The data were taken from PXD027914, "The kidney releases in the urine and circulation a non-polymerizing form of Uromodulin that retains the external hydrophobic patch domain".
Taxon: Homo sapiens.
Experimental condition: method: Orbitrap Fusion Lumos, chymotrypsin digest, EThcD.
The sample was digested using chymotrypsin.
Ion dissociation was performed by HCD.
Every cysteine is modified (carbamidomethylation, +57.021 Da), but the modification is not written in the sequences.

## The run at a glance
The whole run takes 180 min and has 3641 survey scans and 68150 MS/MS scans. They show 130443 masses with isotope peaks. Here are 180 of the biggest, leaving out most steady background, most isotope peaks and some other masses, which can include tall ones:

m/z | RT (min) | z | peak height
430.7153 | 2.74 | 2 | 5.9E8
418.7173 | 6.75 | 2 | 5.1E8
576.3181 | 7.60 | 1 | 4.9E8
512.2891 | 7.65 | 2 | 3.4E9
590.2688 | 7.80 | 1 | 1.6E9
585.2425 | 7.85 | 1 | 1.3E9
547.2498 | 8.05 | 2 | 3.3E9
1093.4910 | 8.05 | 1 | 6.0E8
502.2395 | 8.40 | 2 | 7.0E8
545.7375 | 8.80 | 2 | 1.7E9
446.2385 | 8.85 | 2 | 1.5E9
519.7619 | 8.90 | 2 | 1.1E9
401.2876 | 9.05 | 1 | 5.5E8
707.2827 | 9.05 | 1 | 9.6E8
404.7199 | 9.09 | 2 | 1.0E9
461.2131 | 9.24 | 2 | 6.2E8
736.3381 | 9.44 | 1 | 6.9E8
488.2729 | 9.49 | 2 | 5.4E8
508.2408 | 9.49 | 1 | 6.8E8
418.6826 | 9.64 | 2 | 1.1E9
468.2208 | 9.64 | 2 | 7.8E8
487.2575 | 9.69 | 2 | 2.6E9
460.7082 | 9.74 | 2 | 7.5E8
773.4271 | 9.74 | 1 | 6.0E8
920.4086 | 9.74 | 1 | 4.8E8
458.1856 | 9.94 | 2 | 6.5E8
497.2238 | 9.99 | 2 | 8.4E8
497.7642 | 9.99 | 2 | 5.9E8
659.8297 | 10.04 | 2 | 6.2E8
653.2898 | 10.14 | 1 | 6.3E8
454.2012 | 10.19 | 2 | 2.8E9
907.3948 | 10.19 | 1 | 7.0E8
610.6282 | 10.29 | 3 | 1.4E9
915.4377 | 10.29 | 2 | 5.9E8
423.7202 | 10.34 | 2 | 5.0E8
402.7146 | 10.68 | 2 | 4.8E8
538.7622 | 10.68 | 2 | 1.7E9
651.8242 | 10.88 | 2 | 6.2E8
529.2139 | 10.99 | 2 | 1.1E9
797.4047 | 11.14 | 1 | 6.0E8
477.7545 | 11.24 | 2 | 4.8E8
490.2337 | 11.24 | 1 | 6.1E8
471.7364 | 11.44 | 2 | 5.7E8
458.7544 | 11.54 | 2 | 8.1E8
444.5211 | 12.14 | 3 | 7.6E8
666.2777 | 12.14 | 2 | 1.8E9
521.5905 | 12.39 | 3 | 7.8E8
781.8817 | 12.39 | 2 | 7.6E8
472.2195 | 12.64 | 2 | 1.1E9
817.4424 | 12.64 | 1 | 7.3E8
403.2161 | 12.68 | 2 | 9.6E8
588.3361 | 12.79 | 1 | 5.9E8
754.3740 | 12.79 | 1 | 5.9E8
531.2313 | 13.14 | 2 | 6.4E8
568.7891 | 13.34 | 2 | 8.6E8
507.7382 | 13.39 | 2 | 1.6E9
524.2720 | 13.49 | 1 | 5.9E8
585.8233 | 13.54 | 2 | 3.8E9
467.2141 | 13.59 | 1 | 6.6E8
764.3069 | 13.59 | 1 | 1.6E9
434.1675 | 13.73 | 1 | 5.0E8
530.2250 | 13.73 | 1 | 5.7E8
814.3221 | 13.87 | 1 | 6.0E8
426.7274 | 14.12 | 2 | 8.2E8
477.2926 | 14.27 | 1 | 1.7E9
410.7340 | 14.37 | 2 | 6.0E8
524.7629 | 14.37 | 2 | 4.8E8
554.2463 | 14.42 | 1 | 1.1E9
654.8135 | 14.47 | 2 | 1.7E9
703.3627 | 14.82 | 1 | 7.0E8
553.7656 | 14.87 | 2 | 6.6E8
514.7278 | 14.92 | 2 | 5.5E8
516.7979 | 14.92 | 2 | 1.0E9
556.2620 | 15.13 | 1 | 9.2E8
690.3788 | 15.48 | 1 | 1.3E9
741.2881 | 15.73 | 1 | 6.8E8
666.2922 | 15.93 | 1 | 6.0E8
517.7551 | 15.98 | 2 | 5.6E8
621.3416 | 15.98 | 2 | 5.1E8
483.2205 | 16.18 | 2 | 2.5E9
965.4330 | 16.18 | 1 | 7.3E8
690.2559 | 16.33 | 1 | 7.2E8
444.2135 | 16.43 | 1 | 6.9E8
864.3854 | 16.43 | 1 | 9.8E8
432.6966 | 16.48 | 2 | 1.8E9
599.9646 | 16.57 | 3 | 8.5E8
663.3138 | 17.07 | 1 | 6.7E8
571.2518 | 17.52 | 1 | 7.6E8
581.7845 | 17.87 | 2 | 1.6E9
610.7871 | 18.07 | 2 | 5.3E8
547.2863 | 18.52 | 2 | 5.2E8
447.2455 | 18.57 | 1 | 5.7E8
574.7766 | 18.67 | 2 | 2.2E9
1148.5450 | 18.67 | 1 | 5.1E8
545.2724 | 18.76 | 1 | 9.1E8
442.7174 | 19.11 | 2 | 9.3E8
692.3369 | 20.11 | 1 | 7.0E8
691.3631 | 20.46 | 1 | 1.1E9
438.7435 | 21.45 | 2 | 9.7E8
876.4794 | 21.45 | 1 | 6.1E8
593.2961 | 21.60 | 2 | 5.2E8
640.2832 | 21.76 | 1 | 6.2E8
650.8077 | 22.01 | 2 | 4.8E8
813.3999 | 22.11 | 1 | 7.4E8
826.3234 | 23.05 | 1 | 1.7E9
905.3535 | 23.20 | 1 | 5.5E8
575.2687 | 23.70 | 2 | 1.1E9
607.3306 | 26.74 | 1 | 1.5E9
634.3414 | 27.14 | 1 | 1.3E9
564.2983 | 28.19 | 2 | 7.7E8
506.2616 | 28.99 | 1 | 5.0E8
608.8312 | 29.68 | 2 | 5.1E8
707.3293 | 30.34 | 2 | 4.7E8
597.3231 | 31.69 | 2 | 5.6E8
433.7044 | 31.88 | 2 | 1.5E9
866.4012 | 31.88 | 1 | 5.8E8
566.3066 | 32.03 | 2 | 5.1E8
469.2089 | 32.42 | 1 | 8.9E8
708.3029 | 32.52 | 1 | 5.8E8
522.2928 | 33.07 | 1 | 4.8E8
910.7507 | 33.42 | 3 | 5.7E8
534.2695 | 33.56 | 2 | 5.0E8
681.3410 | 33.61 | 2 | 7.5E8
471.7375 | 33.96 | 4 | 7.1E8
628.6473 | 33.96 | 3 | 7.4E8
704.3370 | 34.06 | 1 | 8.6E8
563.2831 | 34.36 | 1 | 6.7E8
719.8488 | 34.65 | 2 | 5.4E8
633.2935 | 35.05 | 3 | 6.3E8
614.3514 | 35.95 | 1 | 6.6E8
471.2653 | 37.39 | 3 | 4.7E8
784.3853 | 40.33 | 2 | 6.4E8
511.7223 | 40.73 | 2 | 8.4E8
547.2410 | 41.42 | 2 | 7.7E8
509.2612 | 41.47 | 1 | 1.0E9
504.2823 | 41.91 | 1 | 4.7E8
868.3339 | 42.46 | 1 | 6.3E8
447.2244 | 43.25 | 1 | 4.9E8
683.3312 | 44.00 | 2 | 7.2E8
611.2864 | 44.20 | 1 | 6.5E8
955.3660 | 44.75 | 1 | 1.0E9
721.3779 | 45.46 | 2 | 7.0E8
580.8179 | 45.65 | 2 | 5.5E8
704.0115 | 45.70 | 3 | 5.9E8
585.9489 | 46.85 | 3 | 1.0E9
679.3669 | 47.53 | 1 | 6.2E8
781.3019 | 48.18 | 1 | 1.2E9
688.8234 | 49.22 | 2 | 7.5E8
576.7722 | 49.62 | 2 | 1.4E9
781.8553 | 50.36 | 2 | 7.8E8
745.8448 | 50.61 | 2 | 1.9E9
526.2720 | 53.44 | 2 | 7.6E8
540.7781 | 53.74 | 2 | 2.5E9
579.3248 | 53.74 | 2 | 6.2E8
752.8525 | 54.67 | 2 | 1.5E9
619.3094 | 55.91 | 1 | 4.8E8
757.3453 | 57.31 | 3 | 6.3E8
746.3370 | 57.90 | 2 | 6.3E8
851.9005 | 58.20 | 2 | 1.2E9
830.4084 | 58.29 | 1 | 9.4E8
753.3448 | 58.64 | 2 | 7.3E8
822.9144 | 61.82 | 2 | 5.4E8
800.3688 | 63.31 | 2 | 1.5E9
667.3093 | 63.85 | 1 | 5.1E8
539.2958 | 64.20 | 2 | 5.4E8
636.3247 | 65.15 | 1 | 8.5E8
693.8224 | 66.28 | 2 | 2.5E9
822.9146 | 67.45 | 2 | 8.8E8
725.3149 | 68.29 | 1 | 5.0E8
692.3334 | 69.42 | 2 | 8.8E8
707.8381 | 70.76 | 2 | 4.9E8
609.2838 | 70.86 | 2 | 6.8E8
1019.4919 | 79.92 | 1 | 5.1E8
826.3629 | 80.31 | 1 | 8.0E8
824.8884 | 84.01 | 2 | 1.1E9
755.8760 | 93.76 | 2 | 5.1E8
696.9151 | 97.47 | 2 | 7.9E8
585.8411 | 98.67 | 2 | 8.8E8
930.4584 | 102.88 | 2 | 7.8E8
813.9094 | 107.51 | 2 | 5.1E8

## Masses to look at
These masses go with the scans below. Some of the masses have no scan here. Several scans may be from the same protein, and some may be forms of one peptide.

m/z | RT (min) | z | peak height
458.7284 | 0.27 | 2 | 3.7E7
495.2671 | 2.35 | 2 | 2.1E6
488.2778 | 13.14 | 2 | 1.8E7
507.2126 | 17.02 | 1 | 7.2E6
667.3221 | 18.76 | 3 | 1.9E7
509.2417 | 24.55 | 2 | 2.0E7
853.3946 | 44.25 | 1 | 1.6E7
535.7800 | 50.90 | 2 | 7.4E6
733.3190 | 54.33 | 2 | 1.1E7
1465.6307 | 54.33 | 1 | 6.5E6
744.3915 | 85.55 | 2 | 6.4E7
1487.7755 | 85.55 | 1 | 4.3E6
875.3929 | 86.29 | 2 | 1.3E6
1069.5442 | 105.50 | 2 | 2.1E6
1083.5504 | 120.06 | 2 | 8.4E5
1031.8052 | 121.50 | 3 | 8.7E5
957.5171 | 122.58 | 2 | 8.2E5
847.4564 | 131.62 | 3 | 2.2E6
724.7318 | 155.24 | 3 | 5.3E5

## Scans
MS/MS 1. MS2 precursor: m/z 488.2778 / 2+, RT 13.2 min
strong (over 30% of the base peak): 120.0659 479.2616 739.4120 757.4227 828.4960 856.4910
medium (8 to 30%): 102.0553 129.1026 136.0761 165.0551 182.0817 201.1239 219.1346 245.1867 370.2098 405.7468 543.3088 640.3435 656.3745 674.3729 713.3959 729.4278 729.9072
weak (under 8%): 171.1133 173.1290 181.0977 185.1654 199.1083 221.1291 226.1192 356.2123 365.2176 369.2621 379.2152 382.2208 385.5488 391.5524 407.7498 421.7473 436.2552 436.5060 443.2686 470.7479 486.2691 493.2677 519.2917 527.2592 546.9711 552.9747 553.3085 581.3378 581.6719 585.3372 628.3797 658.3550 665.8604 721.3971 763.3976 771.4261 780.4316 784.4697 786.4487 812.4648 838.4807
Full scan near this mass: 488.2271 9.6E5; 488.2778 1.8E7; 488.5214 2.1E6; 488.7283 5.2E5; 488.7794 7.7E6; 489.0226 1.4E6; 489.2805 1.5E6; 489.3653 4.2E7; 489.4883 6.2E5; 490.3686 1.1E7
Explained peaks: none made
Suggested sequence: not identified

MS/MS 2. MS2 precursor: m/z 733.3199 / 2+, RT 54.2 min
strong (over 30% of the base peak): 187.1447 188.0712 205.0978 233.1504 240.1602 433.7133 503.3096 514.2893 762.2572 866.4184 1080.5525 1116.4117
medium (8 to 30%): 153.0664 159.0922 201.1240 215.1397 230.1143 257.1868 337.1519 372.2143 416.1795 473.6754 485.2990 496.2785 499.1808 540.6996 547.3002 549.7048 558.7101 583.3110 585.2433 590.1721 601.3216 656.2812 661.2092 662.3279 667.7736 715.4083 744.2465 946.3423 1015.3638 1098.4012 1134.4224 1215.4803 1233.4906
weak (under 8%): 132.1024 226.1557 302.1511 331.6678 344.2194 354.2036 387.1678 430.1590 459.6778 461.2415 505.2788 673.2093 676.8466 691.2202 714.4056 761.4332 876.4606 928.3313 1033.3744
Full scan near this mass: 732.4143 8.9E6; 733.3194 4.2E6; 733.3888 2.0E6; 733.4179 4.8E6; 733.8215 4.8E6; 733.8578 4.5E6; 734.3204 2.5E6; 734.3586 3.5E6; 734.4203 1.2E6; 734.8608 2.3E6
Explained peaks:
y1 132.1024
y2-18 215.1397
y2 233.1504
internal-PCCGD 590.1721
b6 661.2092
internal-PCCGDT 691.2202
b7-18 744.2465
b7 762.2572
b9-18 928.3313
b9 946.3423
b10-18 1015.3638
b10 1033.3744
b11-18 1116.4117
b11 1134.4224
b12-18 1215.4803
b12 1233.4906
Suggested sequence: APCCGDTPSSTVTL
Confidence: almost certain

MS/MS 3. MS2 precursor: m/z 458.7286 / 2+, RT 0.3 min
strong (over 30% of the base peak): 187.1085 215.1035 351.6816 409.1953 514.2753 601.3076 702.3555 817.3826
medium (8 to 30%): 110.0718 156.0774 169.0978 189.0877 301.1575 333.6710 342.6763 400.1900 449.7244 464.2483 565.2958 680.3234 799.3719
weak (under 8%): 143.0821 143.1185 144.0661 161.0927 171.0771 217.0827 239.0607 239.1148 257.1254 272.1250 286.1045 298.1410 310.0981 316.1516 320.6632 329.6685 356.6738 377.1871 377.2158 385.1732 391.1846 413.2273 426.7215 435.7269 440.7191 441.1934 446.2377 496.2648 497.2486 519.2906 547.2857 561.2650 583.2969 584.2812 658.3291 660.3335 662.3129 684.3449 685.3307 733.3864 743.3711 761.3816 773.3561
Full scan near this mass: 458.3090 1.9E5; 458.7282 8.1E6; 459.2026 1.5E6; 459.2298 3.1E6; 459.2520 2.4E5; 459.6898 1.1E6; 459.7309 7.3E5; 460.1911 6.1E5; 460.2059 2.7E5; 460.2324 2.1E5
Explained peaks: none made
Suggested sequence: not identified

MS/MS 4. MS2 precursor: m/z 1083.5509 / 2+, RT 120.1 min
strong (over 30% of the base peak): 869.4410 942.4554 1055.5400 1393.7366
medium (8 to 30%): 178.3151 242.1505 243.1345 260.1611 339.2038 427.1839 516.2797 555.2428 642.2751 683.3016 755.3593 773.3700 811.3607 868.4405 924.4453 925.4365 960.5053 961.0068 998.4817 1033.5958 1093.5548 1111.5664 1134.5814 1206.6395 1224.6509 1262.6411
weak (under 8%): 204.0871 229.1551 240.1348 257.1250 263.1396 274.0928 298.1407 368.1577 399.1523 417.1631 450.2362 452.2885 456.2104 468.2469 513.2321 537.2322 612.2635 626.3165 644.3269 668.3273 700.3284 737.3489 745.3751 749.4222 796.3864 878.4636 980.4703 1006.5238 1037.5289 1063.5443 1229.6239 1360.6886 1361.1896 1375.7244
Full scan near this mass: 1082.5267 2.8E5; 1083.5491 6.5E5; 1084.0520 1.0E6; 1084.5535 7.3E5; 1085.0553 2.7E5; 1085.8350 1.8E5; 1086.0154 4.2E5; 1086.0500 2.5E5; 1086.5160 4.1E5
Explained peaks:
b3-18 240.1348
y2-18 242.1505
y2-17 243.1345
internal-QGA 257.1250
y2 260.1611
internal-PAE 298.1407
b4-18 339.2038
internal-SAEE 417.1631
internal-AEEP 427.1839
internal-PGAIL 452.2885
y5 516.2797
internal-PAEEQ 555.2428
internal-PAEEQG 612.2635
b7-18 626.3165
b7 644.3269
a8 745.3751
b8-18 755.3593
b8 773.3700
y9-18 924.4453
y9-17 925.4365
y9 942.4554
b11-18 980.4703
b11 998.4817
y10-18 1037.5289
y10 1055.5400
b12-18 1093.5548
b12 1111.5664
b13-18 1206.6395
b13 1224.6509
y14-18 1375.7244
y14 1393.7366
Suggested sequence: GLSVSAEEPGAILPAEEQGAQL
Confidence: highly likely
Source protein: Transmembrane protein 132A (TMEM132A, Q24JP5)

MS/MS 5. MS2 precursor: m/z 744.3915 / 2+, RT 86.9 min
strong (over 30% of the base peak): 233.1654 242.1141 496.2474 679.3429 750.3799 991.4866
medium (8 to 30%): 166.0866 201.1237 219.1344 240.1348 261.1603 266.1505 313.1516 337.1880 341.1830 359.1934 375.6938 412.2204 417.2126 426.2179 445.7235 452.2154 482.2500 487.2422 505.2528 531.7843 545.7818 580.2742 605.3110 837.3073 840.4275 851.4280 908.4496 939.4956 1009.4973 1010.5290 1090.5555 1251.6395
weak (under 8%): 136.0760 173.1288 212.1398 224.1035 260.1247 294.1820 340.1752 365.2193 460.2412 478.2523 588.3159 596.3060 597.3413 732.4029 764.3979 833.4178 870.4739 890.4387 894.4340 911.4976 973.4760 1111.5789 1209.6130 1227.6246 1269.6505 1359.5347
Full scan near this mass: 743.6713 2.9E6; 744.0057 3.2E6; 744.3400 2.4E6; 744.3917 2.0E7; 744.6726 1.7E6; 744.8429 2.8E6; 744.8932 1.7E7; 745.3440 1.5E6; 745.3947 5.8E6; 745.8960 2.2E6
Explained peaks:
y2-18 201.1237
y2 219.1344
a2 233.1654
internal-PAA 240.1348
internal-TGT-18 242.1141
internal-TGT 260.1247
b2 261.1603
internal-PPA 266.1505
internal-PPAA 337.1880
y4-18 359.1934
internal-PPAAD 452.2154
y5-18 460.2412
y5 478.2523
internal-PPAADQ 580.2742
b6 597.3413
b8 840.4275
a9 911.4976
b9 939.4956
b10 1010.5290
b11 1111.5789
y13-18 1209.6130
y13 1227.6246
b13-18 1251.6395
b13 1269.6505
Suggested sequence: IFPPAADQVATGTVT
Confidence: almost certain

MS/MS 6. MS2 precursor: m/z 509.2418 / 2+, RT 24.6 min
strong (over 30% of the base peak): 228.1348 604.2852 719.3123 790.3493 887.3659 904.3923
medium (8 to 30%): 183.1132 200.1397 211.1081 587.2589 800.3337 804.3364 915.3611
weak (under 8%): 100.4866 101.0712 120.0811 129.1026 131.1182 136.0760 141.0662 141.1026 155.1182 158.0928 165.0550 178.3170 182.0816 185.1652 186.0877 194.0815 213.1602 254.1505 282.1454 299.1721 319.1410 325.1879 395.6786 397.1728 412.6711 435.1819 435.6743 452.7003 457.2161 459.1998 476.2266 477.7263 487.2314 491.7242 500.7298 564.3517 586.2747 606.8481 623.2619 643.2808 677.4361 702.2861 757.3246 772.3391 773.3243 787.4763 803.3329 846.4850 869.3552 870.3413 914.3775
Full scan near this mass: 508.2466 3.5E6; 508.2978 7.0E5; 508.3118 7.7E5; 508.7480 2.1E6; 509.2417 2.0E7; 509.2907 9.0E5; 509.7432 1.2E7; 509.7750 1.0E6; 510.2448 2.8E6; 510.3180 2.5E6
Explained peaks: none made
Suggested sequence: unknown

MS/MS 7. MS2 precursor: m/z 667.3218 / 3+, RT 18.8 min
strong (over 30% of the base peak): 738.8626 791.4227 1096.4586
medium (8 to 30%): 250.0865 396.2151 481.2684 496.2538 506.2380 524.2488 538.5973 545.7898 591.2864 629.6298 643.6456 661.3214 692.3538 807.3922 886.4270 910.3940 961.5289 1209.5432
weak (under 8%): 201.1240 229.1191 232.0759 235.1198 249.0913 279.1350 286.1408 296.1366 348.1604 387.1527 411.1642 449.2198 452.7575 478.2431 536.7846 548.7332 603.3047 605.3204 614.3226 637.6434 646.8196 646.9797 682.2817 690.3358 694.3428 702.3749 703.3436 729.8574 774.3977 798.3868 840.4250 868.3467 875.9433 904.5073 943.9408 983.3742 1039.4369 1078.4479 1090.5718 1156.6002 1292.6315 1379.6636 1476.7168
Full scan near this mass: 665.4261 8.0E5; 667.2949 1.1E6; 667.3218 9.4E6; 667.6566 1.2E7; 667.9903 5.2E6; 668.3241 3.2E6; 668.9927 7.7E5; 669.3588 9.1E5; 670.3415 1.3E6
Explained peaks: none made
Suggested sequence: no peptide assigned

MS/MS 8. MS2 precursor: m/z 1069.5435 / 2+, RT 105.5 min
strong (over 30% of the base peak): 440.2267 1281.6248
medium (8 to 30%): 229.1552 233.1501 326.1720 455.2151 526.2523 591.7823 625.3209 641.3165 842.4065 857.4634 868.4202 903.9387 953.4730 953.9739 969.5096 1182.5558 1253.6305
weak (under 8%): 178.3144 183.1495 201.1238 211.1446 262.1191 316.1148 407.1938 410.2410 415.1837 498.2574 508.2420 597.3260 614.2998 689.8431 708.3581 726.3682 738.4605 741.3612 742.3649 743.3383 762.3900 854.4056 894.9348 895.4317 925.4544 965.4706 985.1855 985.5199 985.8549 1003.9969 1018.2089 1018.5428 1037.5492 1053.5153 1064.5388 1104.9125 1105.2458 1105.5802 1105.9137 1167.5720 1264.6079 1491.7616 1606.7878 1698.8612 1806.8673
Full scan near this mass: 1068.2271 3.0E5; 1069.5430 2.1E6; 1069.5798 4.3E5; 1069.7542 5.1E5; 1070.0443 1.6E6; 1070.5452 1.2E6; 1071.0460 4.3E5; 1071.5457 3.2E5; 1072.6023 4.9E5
Explained peaks:
internal-PL-28 183.1495
internal-VT 201.1238
internal-PL 211.1446
y2 233.1501
internal-DEA 316.1148
internal-EVP 326.1720
internal-DEAV 415.1837
b4 440.2267
internal-PLDE 455.2151
internal-PLDEA 526.2523
b10^2+ 591.7823
internal-PLDEAV 625.3209
b11^2+ 641.3165
b12^2+ 689.8431
internal-PPQYQE 743.3383
b7 762.3900
y8 857.4634
b15^2+ 868.4202
b16-18^2+ 894.9348
b16-17^2+ 895.4317
b16^2+ 903.9387
b8 925.4544
b17^2+ 953.4730
b17^2+ 13C 953.9739
b18^2+ 1003.9969
b9 1053.5153
b10 1182.5558
a11 1253.6305
b11-17 1264.6079
b11 1281.6248
b13 1491.7616
b14 1606.7878
y15 1698.8612
b16 1806.8673
Suggested sequence: RPADPPQYQEVPLDEAVTL
Confidence: almost certain
Source protein: Transmembrane protein 132A (TMEM132A, Q24JP5)

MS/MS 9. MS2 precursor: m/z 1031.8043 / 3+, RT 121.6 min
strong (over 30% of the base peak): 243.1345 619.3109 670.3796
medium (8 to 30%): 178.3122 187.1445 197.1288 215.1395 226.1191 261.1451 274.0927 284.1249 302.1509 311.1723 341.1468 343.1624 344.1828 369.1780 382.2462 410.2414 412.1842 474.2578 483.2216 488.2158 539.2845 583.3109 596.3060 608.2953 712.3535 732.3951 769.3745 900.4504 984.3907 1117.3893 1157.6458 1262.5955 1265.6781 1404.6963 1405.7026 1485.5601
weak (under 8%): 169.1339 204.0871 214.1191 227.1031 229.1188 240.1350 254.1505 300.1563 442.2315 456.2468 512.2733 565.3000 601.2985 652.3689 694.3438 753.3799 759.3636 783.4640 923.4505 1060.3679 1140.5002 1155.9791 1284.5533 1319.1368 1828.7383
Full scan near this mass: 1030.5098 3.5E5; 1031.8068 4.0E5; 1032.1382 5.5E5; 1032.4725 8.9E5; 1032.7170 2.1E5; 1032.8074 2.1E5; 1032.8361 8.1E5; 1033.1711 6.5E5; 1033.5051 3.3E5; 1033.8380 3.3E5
Explained peaks:
a2 187.1445
b2-18 197.1288
internal-VGG 214.1191
b2 215.1395
internal-PAA 240.1350
y2-18 243.1345
internal-PVG 254.1505
y2 261.1451
internal-EGP 284.1249
internal-PVGG 311.1723
internal-EGPG 341.1468
internal-GGVE 343.1624
b3 344.1828
internal-EPAA 369.1780
internal-QALP 410.2414
internal-PGEQ 412.1842
internal-EQAL 442.2315
y5-18 456.2468
y5 474.2578
internal-PGEQA 483.2216
b5 512.2733
internal-PVGGVE 539.2845
b6-18 565.3000
b6 583.3109
internal-PGEQAL 596.3060
y7-18 652.3689
y7 670.3796
b7-18 694.3438
b7 712.3535
b8 769.3745
y8 783.4640
b10 923.4505
b12 1140.5002
y13 1265.6781
b14 1284.5533
b19 1828.7383
Suggested sequence: TLEPAAEGPGGCGSGEENDPGEQALPVGGVEL
Confidence: highly likely
Source protein: Transmembrane protein 132A (TMEM132A, Q24JP5)

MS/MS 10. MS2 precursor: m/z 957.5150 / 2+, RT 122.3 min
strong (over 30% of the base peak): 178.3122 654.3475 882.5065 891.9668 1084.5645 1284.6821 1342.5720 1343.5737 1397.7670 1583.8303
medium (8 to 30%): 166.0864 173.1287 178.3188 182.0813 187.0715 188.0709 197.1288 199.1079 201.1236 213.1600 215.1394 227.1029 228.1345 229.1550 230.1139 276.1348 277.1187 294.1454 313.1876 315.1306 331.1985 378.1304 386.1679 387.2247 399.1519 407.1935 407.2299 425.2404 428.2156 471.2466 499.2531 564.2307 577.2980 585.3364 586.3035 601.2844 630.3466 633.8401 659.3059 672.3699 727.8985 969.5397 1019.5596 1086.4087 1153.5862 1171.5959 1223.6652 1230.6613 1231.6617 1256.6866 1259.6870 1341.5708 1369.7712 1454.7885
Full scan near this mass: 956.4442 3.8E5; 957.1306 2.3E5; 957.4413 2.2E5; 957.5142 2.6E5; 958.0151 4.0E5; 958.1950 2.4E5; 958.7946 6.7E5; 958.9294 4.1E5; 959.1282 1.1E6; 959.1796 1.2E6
Explained peaks:
a2 173.1287
internal-GE 187.0715
b2 201.1236
y3-18 313.1876
internal-GEQ 315.1306
y3 331.1985
internal-GEQA 386.1679
internal-LGEQ 428.2156
y5-18 499.2531
b11-18^2+ 577.2980
b5 585.3364
b11^2+ 586.3035
y6 630.3466
b12-18^2+ 633.8401
b6 672.3699
b14^2+ 727.8985
b8 882.5065
b17^2+ 891.9668
b9 969.5397
b10 1084.5645
b11-18 1153.5862
b11 1171.5959
a12 1256.6866
b12 1284.6821
a13 1369.7712
b13 1397.7670
b14 1454.7885
b15 1583.8303
Suggested sequence: SIEVRSPLSDSILGEQAL
Confidence: almost certain
Source protein: Transmembrane protein 132A (TMEM132A, Q24JP5)

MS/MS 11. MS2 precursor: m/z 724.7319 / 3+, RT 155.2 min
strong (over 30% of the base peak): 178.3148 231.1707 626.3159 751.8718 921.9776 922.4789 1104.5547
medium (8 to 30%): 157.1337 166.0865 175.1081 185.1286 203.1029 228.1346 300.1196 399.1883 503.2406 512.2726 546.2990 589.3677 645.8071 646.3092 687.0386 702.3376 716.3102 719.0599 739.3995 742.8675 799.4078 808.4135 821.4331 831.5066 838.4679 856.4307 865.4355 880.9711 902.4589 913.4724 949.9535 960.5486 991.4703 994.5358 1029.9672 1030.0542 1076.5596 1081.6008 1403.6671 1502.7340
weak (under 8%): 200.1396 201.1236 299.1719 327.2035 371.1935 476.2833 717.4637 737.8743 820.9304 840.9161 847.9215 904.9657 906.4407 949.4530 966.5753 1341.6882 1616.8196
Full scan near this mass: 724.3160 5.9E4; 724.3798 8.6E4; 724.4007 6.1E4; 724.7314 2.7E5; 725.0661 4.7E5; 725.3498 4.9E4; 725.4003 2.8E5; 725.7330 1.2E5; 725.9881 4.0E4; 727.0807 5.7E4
Explained peaks:
a2 157.1337
b2 185.1286
b3 299.1719
y4 476.2833
y9^2+ 546.2990
y5 589.3677
y18^3+ 687.0386
y6 717.4637
precursor-17^3+ 719.0599
y7 831.5066
y15^2+ 880.9711
y8 960.5486
b9 966.5753
y17^2+ 994.5358
y18^2+ 1030.0542
b10 1081.6008
b12 1341.6882
Suggested sequence: IANIGRLVEDMENKIRSTL
Confidence: almost certain
Source protein: F-actin-capping protein subunit beta (CAPZB, P47756)

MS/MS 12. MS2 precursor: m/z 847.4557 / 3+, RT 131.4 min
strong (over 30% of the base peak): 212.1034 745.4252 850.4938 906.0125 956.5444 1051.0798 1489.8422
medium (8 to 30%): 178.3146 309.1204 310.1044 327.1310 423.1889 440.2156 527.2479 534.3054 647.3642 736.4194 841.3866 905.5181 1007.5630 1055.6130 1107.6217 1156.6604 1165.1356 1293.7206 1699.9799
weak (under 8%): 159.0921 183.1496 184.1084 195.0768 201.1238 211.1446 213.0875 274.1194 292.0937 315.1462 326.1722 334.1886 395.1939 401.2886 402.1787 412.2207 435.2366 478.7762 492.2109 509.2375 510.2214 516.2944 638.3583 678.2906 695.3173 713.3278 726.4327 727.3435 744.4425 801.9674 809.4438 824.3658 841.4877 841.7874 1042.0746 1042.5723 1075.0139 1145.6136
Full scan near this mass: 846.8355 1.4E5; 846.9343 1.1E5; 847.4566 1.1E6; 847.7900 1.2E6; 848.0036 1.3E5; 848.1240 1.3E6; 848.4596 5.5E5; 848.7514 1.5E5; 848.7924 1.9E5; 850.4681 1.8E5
Explained peaks:
imm W 159.0921
internal-PI-28 183.1496
a2 184.1084
b2-17 195.0768
internal-IS 201.1238
internal-PI 211.1446
b2 212.1034
internal-PN[Deamidated] 213.0875
internal-SW 274.1194
b3-18 309.1204
b3-17 310.1044
internal-WQ 315.1462
internal-PN[Deamidated]I 326.1722
b3 327.1310
internal-PVH 334.1886
y3 401.2886
internal-SWQ 402.1787
a4 412.2207
b4-17 423.1889
internal-PVHT 435.2366
b4 440.2156
y8^2+ 478.7762
b5-18 509.2375
b5-17 510.2214
b5 527.2479
internal-PVHTV 534.3054
y11-18^2+ 638.3583
y11^2+ 647.3642
b6-18 695.3173
b6 713.3278
internal-PN[Deamidated]ISWQ 727.3435
y13-18^2+ 736.4194
y13^2+ 745.4252
y14^2+ 801.9674
y21^3+ 809.4438
b7-17 824.3658
b7 841.3866
y7-18 841.4877
precursor-17^3+ 841.7874
y15^2+ 850.4938
y16-18^2+ 905.5181
y16-17^2+ 906.0125
y8 956.5444
y17^2+ 1007.5630
y18-18^2+ 1042.0746
y18-17^2+ 1042.5723
y18^2+ 1051.0798
y9 1055.6130
y19^2+ 1107.6217
y10 1156.6604
y20^2+ 1165.1356
y11 1293.7206
y13 1489.8422
y15 1699.9799
Suggested sequence: NPN[Deamidated]ISWQPIPVHTVPITEDRLL
Confidence: almost certain
Source protein: Lysosomal acid phosphatase (ACP2, P11117)

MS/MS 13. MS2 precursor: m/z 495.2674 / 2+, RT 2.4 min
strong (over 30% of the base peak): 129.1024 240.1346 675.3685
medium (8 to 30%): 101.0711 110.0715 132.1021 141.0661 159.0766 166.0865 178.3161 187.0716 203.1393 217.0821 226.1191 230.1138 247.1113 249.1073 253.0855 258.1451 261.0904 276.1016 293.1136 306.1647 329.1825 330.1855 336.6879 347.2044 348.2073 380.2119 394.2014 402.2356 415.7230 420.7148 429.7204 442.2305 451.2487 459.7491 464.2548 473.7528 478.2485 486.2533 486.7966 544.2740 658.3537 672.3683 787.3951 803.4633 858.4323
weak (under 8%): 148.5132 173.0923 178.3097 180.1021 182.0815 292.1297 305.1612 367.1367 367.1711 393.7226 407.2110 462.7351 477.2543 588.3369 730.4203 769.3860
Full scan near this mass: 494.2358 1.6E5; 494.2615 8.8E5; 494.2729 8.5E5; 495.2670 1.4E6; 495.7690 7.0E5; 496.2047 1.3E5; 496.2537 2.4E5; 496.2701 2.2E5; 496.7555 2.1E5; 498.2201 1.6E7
Explained peaks:
imm Q 101.0711
y1 132.1021
a2 159.0766
b2 187.0716
y2 203.1393
y6-18^2+ 329.1825
y7-17^2+ 393.7226
b7^2+ 394.2014
y7^2+ 402.2356
b8-18^2+ 420.7148
b8^2+ 429.7204
y4-18 442.2305
y8^2+ 459.7491
y5 588.3369
b6 658.3537
y6 675.3685
b7-18 769.3860
b7 787.3951
y7 803.4633
b8 858.4323
Suggested sequence: ADKSKQEAL
Confidence: almost certain
Source protein: F-actin-capping protein subunit beta (CAPZB, P47756)

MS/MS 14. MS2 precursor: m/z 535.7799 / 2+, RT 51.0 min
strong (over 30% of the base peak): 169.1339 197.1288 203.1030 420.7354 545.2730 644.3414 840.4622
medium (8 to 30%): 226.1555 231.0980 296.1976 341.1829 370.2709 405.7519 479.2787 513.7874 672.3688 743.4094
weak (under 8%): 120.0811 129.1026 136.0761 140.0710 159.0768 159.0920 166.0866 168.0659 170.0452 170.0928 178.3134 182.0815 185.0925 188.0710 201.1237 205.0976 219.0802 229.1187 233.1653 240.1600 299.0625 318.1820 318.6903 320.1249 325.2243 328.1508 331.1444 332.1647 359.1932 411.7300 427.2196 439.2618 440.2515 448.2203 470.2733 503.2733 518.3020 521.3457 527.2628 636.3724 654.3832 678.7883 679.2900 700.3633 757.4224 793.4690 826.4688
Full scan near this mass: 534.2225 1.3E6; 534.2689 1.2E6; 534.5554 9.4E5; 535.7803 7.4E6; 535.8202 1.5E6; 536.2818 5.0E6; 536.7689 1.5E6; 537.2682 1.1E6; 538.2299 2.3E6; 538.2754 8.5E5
Explained peaks:
imm W 159.0920
internal-PV-28 169.1339
internal-PV 197.1288
a2 203.1030
y1 205.0976
internal-PK 226.1555
b2 231.0980
internal-PVV 296.1976
y2 320.1249
internal-VPK 325.2243
b3 328.1508
internal-PKD 341.1829
y7-18^2+ 411.7300
y7^2+ 420.7354
b4 427.2196
internal-VPKD 440.2515
y3 448.2203
internal-PVVPK 521.3457
precursor-17^2+ 527.2628
y4 545.2730
internal-PVVPKD 636.3724
y5 644.3414
y6 743.4094
y7 840.4622
Suggested sequence: TEPVVPKDW
Confidence: almost certain
Source protein: Lysosomal acid phosphatase (ACP2, P11117)

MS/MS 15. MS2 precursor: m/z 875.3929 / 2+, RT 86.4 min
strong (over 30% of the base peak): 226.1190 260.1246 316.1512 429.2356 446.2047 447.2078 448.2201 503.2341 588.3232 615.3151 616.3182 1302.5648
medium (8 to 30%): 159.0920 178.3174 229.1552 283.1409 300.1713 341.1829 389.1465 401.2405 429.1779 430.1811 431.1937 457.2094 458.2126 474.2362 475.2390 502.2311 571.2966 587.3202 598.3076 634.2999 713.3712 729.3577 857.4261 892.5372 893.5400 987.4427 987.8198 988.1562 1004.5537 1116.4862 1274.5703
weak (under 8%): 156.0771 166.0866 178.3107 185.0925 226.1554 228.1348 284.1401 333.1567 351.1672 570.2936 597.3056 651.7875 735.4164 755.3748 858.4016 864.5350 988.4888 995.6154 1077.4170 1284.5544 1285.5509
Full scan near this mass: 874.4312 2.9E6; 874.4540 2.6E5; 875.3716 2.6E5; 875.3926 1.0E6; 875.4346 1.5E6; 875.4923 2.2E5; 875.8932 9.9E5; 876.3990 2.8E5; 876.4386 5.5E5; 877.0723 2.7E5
Explained peaks:
imm W 159.0920
y1 166.0866
b2 226.1554
internal-PQG 283.1409
y3-18 333.1567
b3 341.1829
y3 351.1672
y4-17 431.1937
y4 448.2201
y5 634.2999
b10^2+ 651.7875
b6 729.3577
b7 858.4016
b8 987.4427
b9 1116.4862
a10 1274.5703
b10-18 1284.5544
b10-17 1285.5509
b10 1302.5648
Suggested sequence: PKDPYQEEEWPQGF
Confidence: almost certain
Source protein: Lysosomal acid phosphatase (ACP2, P11117)

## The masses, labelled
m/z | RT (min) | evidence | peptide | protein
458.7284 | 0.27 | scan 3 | unassigned | -
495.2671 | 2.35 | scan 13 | ADKSKQEAL | CAPZB
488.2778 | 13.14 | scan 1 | unassigned | -
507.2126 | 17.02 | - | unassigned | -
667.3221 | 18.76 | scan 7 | unassigned | -
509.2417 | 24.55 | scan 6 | unassigned | -
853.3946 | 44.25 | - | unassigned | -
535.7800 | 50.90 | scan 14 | TEPVVPKDW | ACP2
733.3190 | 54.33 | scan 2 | APCCGDTPSSTVTL | -
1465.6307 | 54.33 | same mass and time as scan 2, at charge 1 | APCCGDTPSSTVTL | -
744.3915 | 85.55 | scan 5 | IFPPAADQVATGTVT | -
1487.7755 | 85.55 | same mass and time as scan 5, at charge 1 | IFPPAADQVATGTVT | -
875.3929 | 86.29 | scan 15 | PKDPYQEEEWPQGF | ACP2
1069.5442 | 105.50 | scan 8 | RPADPPQYQEVPLDEAVTL | TMEM132A
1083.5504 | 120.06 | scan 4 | GLSVSAEEPGAILPAEEQGAQL | TMEM132A
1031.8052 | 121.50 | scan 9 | TLEPAAEGPGGCGSGEENDPGEQALPVGGVEL | TMEM132A
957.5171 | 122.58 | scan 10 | SIEVRSPLSDSILGEQAL | TMEM132A
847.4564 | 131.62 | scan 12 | NPN[Deamidated]ISWQPIPVHTVPITEDRLL | ACP2
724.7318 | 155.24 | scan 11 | IANIGRLVEDMENKIRSTL | CAPZB

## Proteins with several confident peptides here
- Scans 4, 8, 9 and 10: 4 peptides of Transmembrane protein 132A (TMEM132A, Q24JP5). These scans cover residues 208-258, 610-627 and 703-724 of its 1023 residues.
- Scans 11 and 13: 2 peptides of F-actin-capping protein subunit beta (CAPZB, P47756). These scans cover residues 210-228 and 250-258 of its 272 residues.
- Scans 12, 14 and 15: 3 peptides of Lysosomal acid phosphatase (ACP2, P11117). These scans cover residues 52-65, 131-152 and 358-366 of its 423 residues.